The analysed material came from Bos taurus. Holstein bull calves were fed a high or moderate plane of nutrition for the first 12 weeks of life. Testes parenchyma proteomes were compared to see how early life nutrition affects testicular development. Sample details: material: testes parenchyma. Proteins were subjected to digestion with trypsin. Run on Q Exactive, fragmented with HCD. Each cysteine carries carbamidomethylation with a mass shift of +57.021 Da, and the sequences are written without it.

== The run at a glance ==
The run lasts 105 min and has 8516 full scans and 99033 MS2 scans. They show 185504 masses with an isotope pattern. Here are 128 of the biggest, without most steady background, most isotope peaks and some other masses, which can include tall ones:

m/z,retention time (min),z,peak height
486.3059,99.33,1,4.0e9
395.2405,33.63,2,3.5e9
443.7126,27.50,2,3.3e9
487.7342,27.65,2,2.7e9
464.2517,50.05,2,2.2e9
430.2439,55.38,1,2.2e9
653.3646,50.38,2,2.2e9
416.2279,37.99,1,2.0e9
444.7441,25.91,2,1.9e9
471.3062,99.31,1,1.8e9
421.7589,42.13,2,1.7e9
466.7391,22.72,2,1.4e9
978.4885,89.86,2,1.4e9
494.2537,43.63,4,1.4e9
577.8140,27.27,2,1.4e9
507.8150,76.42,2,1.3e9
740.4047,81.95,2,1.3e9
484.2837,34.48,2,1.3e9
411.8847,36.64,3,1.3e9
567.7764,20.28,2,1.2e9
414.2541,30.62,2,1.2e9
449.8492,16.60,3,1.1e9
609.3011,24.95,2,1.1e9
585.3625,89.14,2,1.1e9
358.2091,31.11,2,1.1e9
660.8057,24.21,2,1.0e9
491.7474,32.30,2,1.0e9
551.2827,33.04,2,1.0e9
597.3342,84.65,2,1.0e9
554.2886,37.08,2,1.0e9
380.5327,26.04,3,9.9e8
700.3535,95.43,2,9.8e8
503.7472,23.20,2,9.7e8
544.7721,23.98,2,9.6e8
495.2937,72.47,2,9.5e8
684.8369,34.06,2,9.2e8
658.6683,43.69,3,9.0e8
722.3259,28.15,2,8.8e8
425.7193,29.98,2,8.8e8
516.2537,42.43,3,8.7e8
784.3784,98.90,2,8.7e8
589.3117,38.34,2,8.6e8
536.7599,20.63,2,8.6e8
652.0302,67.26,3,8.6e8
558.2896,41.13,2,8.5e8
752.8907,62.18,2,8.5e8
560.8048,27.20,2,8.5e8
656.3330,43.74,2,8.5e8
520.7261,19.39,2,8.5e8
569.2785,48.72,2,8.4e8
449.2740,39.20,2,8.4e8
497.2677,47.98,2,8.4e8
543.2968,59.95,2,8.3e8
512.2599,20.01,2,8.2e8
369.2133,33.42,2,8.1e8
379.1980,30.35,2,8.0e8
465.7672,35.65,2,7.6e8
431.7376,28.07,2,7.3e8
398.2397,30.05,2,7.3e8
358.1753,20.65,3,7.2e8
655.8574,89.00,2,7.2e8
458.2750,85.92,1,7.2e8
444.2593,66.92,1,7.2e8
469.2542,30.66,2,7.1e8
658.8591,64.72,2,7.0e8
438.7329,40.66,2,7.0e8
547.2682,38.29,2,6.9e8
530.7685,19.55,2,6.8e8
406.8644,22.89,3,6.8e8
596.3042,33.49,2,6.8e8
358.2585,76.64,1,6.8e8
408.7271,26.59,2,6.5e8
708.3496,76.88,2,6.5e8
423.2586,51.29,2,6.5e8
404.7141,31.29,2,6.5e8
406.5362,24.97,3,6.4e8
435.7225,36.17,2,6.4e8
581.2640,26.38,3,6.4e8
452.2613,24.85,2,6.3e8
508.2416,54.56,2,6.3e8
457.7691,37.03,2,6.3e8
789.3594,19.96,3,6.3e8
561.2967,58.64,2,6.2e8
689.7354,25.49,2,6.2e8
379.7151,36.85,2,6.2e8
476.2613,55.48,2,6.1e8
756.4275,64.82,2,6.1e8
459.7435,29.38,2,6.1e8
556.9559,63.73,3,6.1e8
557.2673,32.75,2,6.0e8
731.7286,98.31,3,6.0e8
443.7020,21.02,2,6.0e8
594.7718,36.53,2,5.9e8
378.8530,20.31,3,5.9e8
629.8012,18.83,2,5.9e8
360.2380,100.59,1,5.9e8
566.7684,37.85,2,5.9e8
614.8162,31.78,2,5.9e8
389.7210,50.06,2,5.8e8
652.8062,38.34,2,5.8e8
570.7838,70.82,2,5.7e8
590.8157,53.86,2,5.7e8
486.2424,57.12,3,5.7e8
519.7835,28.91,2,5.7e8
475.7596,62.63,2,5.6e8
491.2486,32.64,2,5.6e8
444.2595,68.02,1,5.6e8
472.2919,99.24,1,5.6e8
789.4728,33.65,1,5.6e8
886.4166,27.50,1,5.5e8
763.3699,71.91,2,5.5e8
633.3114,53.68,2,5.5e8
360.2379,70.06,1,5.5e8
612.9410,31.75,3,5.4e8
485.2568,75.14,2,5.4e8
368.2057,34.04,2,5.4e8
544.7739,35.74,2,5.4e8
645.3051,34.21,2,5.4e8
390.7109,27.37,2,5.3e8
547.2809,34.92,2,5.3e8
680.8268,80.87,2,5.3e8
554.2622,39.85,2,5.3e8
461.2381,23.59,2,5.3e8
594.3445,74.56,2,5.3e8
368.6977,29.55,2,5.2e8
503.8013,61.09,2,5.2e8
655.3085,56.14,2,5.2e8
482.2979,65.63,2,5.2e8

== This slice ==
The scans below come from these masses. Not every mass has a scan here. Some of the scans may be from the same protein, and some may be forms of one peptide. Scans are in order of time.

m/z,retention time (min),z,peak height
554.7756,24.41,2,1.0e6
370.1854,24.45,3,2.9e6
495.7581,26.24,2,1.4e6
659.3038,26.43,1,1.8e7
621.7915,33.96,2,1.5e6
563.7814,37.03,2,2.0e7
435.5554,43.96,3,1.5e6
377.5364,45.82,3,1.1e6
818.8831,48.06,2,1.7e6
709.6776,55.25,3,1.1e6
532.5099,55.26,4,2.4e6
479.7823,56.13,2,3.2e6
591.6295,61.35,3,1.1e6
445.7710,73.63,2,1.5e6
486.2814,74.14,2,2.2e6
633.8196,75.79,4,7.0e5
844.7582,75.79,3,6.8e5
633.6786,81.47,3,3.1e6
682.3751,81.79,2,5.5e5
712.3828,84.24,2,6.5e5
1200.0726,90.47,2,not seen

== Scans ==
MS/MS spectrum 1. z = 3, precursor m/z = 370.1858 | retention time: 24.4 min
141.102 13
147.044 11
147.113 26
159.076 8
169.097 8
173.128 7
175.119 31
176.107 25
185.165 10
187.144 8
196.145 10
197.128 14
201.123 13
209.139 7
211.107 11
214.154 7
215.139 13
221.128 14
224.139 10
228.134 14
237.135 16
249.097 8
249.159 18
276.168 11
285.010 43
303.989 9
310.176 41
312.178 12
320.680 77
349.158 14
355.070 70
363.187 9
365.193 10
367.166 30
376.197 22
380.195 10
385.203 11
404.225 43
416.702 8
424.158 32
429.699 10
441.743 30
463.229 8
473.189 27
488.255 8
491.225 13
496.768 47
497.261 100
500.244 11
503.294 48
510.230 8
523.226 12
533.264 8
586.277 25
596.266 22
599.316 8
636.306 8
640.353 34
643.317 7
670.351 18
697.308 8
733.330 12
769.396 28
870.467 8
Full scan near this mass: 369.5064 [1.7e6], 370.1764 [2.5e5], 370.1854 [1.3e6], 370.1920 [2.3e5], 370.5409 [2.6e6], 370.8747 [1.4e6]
Peptide matches:
#1 YLVHGNDYK | 0.90
Assigned peaks:
147.11	y1
249.16	a2
310.18	y2
367.17	y6^2
416.70	y7^2
596.27	y5
733.33	y6

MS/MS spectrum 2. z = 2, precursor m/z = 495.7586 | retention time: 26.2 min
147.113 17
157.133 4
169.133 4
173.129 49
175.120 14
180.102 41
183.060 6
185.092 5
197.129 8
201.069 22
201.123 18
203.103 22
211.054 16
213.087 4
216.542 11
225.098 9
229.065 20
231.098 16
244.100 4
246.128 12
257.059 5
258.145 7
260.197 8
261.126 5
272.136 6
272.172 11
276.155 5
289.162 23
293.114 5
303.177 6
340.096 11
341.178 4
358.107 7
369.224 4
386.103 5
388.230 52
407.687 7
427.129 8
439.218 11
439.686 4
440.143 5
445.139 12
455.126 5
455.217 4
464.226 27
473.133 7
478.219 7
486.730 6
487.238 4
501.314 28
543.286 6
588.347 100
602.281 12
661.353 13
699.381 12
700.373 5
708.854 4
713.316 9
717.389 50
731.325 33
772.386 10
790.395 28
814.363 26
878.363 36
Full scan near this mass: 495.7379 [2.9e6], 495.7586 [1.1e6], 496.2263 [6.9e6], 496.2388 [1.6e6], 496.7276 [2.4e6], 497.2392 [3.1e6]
Peptide matches:
#1 SLETNGEIK | 0.99
Assigned peaks:
147.11	y1
173.13	a2
201.12	b2
260.20	y2
602.28	b6
661.35	y6
713.32	b7-H2O
731.33	b7
772.39	y7-H2O
790.40	y7

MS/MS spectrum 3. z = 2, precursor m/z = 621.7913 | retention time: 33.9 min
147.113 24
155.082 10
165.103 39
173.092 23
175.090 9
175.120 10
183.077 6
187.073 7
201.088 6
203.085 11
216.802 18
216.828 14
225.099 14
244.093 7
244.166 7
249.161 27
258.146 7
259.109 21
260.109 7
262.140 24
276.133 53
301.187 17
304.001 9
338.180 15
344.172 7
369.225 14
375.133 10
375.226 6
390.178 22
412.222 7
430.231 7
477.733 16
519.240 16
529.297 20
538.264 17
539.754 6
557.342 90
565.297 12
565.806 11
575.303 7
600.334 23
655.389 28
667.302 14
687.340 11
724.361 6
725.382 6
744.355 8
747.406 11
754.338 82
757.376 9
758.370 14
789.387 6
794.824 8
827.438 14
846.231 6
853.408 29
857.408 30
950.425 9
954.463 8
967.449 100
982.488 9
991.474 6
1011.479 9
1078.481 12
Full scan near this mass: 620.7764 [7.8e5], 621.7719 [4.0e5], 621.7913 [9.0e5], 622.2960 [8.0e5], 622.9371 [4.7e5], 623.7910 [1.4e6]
Peptide matches:
#1 FQNVSEAEYR | 0.99
Assigned peaks:
175.12	y1
259.11	b2-NH3
276.13	b2
338.18	y2
390.18	b3
538.26	y4
667.30	y5
754.34	y6
853.41	y7
950.43	y8-NH3
967.45	y8
1078.48	y9-NH3

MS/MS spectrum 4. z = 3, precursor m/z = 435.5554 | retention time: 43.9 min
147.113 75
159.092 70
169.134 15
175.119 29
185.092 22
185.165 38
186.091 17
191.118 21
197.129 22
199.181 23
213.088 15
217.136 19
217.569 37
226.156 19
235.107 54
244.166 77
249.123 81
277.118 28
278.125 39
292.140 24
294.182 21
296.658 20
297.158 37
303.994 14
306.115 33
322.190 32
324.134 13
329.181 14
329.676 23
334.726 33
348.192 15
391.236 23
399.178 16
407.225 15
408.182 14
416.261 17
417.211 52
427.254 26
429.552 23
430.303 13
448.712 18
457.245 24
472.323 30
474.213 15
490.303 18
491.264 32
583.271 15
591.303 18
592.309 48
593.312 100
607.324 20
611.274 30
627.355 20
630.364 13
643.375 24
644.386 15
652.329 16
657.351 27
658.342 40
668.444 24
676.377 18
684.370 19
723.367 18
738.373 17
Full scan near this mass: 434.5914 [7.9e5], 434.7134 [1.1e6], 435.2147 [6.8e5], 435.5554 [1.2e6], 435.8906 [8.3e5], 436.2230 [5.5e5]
Peptide matches:
#1 EGHPAHWVFPK | 0.99
Assigned peaks:
147.11	y1
159.09	imm W
226.16	y2-H2O
244.17	y2
292.14	GHP internal
306.12	b3-H2O
324.13	b3
391.24	y3
399.18	b7-H2O^2
407.23	y6^2
408.18	b7^2
429.55	prec-H2O^3
448.71	b8-H2O^2
474.21	b5-H2O
490.30	y4
491.26	y8^2
591.30	PAHWV internal
611.27	b6-H2O
676.38	y5
738.37	PAHWVF internal

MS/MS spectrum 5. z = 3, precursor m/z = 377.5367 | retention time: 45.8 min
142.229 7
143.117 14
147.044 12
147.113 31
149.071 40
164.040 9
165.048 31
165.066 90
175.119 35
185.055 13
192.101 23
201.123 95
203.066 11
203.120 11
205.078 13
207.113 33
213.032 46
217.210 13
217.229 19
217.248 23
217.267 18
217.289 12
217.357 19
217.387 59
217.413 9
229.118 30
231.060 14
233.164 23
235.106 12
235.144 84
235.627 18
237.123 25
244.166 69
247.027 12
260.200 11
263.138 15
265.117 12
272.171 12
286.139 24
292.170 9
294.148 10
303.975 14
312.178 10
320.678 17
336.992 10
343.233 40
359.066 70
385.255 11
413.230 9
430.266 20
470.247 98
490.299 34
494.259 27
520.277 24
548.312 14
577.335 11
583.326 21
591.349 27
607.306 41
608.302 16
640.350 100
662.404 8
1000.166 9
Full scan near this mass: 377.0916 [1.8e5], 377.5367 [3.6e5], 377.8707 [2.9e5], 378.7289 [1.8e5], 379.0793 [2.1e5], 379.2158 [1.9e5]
Peptide matches:
#1 YVDLGLGTHR | 0.99
Assigned peaks:
175.12	y1
207.11	y3^2
235.14	a2
235.63	y4^2
263.14	b2
286.14	DLG internal
292.17	y5^2
312.18	y2
320.68	y6^2
413.23	y3
470.25	y4
583.33	y5
640.35	y6

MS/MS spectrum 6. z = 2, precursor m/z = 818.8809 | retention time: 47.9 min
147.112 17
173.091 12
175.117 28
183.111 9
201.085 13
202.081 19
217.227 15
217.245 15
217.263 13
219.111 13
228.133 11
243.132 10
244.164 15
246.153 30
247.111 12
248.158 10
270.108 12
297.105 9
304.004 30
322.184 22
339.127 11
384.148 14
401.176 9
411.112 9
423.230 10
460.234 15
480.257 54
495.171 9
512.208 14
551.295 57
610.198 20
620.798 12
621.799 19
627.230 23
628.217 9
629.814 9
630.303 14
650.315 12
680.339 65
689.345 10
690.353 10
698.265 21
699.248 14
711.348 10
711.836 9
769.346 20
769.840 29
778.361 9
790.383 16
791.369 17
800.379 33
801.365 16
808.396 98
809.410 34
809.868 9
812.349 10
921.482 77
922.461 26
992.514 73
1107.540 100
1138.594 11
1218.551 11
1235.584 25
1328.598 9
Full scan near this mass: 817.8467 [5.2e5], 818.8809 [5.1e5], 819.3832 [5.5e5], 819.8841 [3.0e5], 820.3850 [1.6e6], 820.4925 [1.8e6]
Peptide matches:
#1 EASNQDALQEAGTFR | 0.99
Assigned peaks:
173.09	a2
175.12	y1
201.09	b2
202.08	SN internal
270.11	b3-H2O
322.18	y2
384.15	b4-H2O
401.18	ASNQ internal
423.23	y3
480.26	y4
512.21	b5-H2O
551.30	y5
627.23	b6-H2O
628.22	b6-NH3
680.34	y6
698.27	b7-H2O
699.25	b7-NH3
790.38	y7-H2O
791.37	y7-NH3
808.40	y7
809.87	prec-H2O^2
812.35	b8-NH3
921.48	y8
992.51	y9
1107.54	y10
1218.55	y11-NH3
1235.58	y11

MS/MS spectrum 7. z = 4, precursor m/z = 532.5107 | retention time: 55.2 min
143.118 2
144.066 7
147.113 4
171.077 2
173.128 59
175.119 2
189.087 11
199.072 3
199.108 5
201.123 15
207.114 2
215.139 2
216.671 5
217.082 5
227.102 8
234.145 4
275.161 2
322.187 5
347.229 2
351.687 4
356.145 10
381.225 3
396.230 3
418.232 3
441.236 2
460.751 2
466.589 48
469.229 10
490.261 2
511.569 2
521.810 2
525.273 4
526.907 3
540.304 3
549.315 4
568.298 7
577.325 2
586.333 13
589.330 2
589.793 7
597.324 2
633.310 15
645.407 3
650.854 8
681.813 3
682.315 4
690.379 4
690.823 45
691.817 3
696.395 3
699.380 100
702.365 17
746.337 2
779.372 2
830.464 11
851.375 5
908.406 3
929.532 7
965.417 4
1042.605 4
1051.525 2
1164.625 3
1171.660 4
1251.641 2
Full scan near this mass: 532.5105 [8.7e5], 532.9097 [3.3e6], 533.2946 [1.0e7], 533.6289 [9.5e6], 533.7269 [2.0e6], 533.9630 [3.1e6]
Peptide matches:
#1 ALHPLLEDGCIEDDPAPHK | 0.90
Assigned peaks:
147.11	y1
275.16	y5^2
322.19	b3
381.23	y3
549.32	y5
645.41	b6
779.37	y7
908.41	y8
Looks chimeric with: TVPEELVKPEELSK, 3+, precursor 533.30. Ions: b2 201.12, y2 234.15, y3 347.23, y6 702.37, y7 830.46, y8 929.53, y10 1171.66, b11 1251.64

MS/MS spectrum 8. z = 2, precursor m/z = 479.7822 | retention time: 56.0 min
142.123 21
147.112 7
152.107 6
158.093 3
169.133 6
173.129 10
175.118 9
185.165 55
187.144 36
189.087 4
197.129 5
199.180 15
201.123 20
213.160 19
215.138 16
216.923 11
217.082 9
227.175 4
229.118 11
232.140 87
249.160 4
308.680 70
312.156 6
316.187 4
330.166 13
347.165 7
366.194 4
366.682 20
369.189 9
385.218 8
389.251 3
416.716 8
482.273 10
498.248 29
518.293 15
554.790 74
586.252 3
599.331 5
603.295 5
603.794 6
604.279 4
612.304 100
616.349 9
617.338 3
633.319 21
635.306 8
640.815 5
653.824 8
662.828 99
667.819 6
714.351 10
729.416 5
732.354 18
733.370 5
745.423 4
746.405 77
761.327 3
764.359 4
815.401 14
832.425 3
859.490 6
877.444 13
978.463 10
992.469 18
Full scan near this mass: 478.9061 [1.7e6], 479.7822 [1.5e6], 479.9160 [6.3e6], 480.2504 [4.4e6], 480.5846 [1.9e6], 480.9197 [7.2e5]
Peptide matches:
#1 VILDEITR | 0.99
Assigned peaks:
158.09	y1-NH3
175.12	y1
185.17	a2
213.16	b2
389.25	y3
518.29	y4
633.32	y5
746.41	y6
859.49	y7
Looks chimeric with: ITDLYTDLRDGR, 3+, precursor 479.92. Ions: b2 215.14, y2 232.14, b3 330.17, y3 347.17, y5 616.35, y7 832.43

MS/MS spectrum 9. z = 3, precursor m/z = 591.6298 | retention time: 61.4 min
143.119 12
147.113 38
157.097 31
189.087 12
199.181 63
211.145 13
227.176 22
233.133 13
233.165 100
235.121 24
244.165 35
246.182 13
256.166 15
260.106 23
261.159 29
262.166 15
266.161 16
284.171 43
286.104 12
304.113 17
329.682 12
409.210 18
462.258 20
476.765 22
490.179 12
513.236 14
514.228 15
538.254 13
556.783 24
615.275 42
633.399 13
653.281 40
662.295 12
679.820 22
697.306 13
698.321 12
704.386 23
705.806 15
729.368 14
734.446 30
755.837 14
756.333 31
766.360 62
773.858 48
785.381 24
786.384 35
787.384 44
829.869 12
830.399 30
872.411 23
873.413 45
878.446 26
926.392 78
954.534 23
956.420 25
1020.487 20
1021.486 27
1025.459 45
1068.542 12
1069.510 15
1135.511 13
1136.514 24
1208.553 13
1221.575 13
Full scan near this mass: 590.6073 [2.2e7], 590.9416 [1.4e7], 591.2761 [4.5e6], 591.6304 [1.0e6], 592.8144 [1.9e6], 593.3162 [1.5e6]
Peptide matches:
#1 LLTSHDCELLESEVK | 0.99
Assigned peaks:
147.11	y1
199.18	a2
227.18	b2
246.18	y2
462.26	y4
679.82	y11^2
704.39	y6
773.86	y13^2
830.40	y14^2
956.42	b8
1069.51	b9
1221.58	y10
Looks chimeric with: IFTSDADFSGITDDHK, 3+, precursor 590.27. Ions: b2 261.16, y2 284.17, y4 514.23, y5 615.28, y7 785.38, y8 872.41

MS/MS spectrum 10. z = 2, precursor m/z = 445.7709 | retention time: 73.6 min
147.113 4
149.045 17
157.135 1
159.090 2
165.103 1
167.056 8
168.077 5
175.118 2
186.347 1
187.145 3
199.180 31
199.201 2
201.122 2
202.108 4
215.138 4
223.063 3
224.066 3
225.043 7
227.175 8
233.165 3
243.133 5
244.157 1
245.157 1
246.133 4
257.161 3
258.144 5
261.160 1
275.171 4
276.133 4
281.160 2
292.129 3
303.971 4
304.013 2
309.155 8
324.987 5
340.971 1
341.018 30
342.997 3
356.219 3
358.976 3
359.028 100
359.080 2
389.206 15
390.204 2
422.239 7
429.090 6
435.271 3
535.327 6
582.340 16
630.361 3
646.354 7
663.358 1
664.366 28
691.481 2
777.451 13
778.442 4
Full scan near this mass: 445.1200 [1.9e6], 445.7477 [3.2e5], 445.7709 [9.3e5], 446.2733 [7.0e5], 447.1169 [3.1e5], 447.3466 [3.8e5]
Peptide matches:
#1 LLELFQK | 0.99
Assigned peaks:
147.11	y1
199.18	a2
227.18	b2
257.16	y2-H2O
258.14	y2-NH3
275.17	y2
356.22	b3
390.20	ELF internal
422.24	y3
535.33	y4
646.35	y5-H2O
664.37	y5
777.45	y6

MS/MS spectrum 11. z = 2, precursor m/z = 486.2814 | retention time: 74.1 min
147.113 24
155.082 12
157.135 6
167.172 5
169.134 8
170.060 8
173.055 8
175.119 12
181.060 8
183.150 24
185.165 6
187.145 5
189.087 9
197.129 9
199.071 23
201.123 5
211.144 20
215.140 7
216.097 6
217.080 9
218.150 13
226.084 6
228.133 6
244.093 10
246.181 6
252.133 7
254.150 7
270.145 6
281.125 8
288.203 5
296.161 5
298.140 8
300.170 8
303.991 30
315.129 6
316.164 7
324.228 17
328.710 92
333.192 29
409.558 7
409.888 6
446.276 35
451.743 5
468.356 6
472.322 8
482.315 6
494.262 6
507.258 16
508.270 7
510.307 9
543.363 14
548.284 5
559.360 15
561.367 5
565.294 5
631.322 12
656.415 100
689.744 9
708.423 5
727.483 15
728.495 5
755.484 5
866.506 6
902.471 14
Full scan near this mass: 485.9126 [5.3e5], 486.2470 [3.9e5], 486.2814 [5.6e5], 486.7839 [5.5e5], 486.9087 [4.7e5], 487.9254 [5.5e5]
Peptide matches:
#1 ESVPILWK | 0.99
Assigned peaks:
147.11	y1
169.13	VP-CO internal
183.15	PI-CO internal
189.09	a2
197.13	VP internal
199.07	b2-H2O
211.14	PI internal
217.08	b2
298.14	b3-H2O
300.17	LW internal
316.16	y2-NH3
324.23	PIL internal
328.71	y5^2
333.19	y2
446.28	y3
510.31	PILW internal
559.36	y4
656.42	y5
755.48	y6
Looks chimeric with: NEALAALLR, 2+, precursor 485.79. Ions: y1 175.12, b2 244.09, y2 288.20, b3 315.13, y4 472.32, y5 543.36, y7 727.48

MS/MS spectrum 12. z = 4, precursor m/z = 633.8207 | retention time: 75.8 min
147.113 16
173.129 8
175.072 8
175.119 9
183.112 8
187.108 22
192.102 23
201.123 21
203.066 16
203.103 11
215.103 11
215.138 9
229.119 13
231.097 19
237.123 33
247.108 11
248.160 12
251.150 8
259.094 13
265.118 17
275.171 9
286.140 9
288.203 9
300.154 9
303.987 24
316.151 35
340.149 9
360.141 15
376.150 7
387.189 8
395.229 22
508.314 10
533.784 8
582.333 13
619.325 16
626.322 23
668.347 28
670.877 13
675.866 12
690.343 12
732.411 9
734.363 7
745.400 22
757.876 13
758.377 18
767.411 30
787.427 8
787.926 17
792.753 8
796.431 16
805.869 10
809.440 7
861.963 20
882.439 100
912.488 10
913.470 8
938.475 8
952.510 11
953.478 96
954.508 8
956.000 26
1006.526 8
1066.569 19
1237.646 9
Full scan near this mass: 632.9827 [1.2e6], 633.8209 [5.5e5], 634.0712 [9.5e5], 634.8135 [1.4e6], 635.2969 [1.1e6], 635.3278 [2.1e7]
Peptide matches:
#1 YTEEVSTMQLIHQNIYGHLQK | 0.99
Assigned peaks:
147.11	y1
237.12	a2
247.11	b2-H2O
265.12	b2
275.17	y2
360.14	TEE internal
376.15	b3-H2O
582.33	y5
619.33	y10^2
675.87	y11^2
732.41	y12^2
745.40	y6
787.93	y13-NH3^2
796.43	y13^2
861.96	y14^2
912.49	y15^2
956.00	y16^2
1237.65	y10
Looks chimeric with: SDLADVCLFTK, 2+, precursor 634.81. Ions: b2 203.07, y2 248.16, b3 316.15, b4 387.19, y3 395.23, y4 508.31, y5 668.35, y6 767.41, y7 882.44, y8 953.48

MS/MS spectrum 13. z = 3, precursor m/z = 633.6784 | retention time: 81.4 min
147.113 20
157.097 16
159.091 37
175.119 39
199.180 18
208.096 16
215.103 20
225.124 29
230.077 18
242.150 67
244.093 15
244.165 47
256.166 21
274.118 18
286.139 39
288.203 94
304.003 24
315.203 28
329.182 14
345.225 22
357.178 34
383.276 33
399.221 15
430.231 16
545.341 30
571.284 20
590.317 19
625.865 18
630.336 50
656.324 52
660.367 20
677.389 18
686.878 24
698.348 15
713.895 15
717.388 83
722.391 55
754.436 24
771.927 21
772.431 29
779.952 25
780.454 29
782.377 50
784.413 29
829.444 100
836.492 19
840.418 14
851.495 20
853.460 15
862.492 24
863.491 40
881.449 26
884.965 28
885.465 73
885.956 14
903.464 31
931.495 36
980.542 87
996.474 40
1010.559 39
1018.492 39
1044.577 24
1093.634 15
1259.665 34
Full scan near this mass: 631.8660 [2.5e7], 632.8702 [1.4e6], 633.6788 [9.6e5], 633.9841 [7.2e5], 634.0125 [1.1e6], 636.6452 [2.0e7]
Peptide matches:
#1 LQDVAISQLFKPEDAPK | 0.99
Assigned peaks:
147.11	y1
225.12	b2-NH3
242.15	b2
244.17	y2
286.14	DVA internal
315.20	y3
329.18	a3
357.18	b3
399.22	DVAI internal
430.23	y4
630.34	y11^2
656.32	y6
686.88	y12^2
722.39	y13^2
771.93	y14^2
772.43	y14^2 iso1
784.41	y7
829.44	y15^2
884.97	y16-NH3^2
931.50	y8
1044.58	y9
1259.67	y11
Looks chimeric with: DRELGPGGVDWGDSLGLR, 3+, precursor 633.65. Ions: y1 175.12, y2 288.20, y3 345.23, y5 545.34, b5 571.28, y6 660.37, y7 717.39, b8 782.38, b9 881.45, y8 903.46, b10 996.47, y9 1018.49

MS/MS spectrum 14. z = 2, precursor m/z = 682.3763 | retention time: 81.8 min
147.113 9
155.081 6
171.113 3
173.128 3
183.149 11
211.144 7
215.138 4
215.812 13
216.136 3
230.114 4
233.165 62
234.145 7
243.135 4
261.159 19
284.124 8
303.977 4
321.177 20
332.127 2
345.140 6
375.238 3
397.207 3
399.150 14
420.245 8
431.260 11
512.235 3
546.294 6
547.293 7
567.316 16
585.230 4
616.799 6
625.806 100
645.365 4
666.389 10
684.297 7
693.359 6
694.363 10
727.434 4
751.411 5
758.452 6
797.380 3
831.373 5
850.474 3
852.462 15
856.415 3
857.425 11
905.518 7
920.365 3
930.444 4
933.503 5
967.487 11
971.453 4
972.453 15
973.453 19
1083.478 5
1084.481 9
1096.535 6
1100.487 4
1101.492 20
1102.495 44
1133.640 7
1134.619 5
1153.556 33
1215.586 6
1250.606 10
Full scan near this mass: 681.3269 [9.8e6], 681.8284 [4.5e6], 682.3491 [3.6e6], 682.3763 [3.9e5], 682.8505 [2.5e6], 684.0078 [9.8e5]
Peptide matches:
#1 TQDLFLNGVSLR selected as M+1 | 0.60
Assigned peaks:
230.11	b2
345.14	b3
375.24	y3
567.32	y10^2
645.37	y6
758.45	y7
905.52	y8
1133.64	y10

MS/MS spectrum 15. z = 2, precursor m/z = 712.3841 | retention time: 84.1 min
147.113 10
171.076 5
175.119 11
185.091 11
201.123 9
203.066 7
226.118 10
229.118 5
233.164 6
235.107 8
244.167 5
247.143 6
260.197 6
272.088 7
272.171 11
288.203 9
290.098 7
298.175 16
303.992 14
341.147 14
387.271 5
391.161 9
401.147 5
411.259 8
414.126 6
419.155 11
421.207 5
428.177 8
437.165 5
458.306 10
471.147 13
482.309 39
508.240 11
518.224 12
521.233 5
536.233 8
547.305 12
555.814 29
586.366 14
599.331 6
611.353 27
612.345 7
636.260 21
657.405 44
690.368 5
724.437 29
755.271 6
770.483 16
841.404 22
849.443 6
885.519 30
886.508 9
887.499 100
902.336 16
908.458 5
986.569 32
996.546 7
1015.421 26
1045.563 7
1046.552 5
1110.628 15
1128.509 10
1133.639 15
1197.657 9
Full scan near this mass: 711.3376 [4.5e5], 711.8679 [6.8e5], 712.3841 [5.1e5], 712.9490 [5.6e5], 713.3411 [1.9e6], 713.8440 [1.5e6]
Peptide matches:
#1 EPSPQDIAQAVLR | 0.99
Assigned peaks:
175.12	y1
288.20	y2
341.15	PQD internal
387.27	y3
428.18	SPQD internal
458.31	y4
521.23	b5-H2O
547.31	y10-NH3^2
555.81	y10^2
586.37	y5
599.33	y11^2
636.26	b6-H2O
657.41	y6
770.48	y7
885.52	y8
996.55	y9-NH3
1110.63	y10
1197.66	y11

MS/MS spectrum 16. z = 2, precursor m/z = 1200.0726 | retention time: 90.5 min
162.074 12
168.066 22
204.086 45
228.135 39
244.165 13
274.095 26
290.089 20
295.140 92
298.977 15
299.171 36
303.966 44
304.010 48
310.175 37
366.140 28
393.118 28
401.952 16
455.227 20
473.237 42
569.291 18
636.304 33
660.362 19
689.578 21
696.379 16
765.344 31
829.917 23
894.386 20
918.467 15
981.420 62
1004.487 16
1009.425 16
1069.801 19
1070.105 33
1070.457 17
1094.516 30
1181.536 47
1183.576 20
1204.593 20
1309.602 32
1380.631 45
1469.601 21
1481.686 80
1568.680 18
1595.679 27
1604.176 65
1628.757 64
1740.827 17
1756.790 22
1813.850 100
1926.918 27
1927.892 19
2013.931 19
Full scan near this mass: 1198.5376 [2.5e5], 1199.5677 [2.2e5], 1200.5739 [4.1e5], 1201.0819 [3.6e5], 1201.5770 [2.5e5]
Peptide matches:
#1 LNASSLGQFTAQSLSEEYYYK | 0.99
Assigned peaks:
228.14	b2
299.17	b3
310.18	y2
455.23	b5-H2O
473.24	b5
569.29	b6-NH3
636.30	y4
765.34	y5
894.39	y6
918.47	b9
981.42	y7
1094.52	y8
1181.54	y9
1309.60	y10
1380.63	y11
1481.69	y12
1628.76	y13
1756.79	y14
1813.85	y15
1926.92	b18
2013.93	y17

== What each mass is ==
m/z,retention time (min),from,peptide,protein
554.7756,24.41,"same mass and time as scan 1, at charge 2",YLVHGNDYK,E3 ubiquitin-protein ligase RNF213 (A0A3Q1LV49)
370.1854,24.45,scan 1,YLVHGNDYK,E3 ubiquitin-protein ligase RNF213 (A0A3Q1LV49)
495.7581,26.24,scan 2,SLETNGEIK,E3 ubiquitin-protein ligase RNF213 (A0A3Q1LV49)
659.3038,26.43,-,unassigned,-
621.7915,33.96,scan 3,FQNVSEAEYR,E3 ubiquitin-protein ligase RNF213 (A0A3Q1LV49)
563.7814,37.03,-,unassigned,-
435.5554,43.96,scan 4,EGHPAHWVFPK,E3 ubiquitin-protein ligase RNF213 (A0A3Q1LV49)
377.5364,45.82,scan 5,YVDLGLGTHR,E3 ubiquitin-protein ligase RNF213 (A0A3Q1LV49)
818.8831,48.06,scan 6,EASNQDALQEAGTFR,E3 ubiquitin-protein ligase RNF213 (A0A3Q1LV49)
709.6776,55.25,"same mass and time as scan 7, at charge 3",ALHPLLEDGCIEDDPAPHK,E3 ubiquitin-protein ligase RNF213 (A0A3Q1LV49)
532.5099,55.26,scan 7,ALHPLLEDGCIEDDPAPHK,E3 ubiquitin-protein ligase RNF213 (A0A3Q1LV49)
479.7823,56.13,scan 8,VILDEITR,E3 ubiquitin-protein ligase RNF213 (A0A3Q1LV49)
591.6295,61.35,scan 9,LLTSHDCELLESEVK,E3 ubiquitin-protein ligase RNF213 (A0A3Q1LV49)
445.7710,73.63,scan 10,LLELFQK,E3 ubiquitin-protein ligase RNF213 (A0A3Q1LV49)
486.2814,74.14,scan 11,ESVPILWK,E3 ubiquitin-protein ligase RNF213 (A0A3Q1LV49)
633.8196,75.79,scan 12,YTEEVSTMQLIHQNIYGHLQK,E3 ubiquitin-protein ligase RNF213 (A0A3Q1LV49)
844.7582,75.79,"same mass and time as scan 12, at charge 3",YTEEVSTMQLIHQNIYGHLQK,E3 ubiquitin-protein ligase RNF213 (A0A3Q1LV49)
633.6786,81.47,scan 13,LQDVAISQLFKPEDAPK,E3 ubiquitin-protein ligase RNF213 (A0A3Q1LV49)
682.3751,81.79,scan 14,TQDLFLNGVSLR selected as M+1 (uncertain),"E3 ubiquitin-protein ligase RNF213 (A0A3Q1LV49), if the peptide is right"
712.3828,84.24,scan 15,EPSPQDIAQAVLR,E3 ubiquitin-protein ligase RNF213 (A0A3Q1LV49)
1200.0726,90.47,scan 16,LNASSLGQFTAQSLSEEYYYK,E3 ubiquitin-protein ligase RNF213 (A0A3Q1LV49)

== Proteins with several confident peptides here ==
- Scans 1, 2, 3, 4, 5, 6, 7, 8, 9, 10, 11, 12, 13, 15 and 16: 15 peptides of E3 ubiquitin-protein ligase RNF213 (LOC509283, A0A3Q1LV49). These scans cover residues 2761-2768, 2900-2918, 3014-3026, 3049-3069, 3168-3177, 3310-3330, 3364-3378, 3498-3514, 3640-3654, 3772-3778, 4329-4339, 4355-4363, 4787-4794, 4822-4831 and 4866-4874 of its 5229 residues. Scan 14 may belong here too.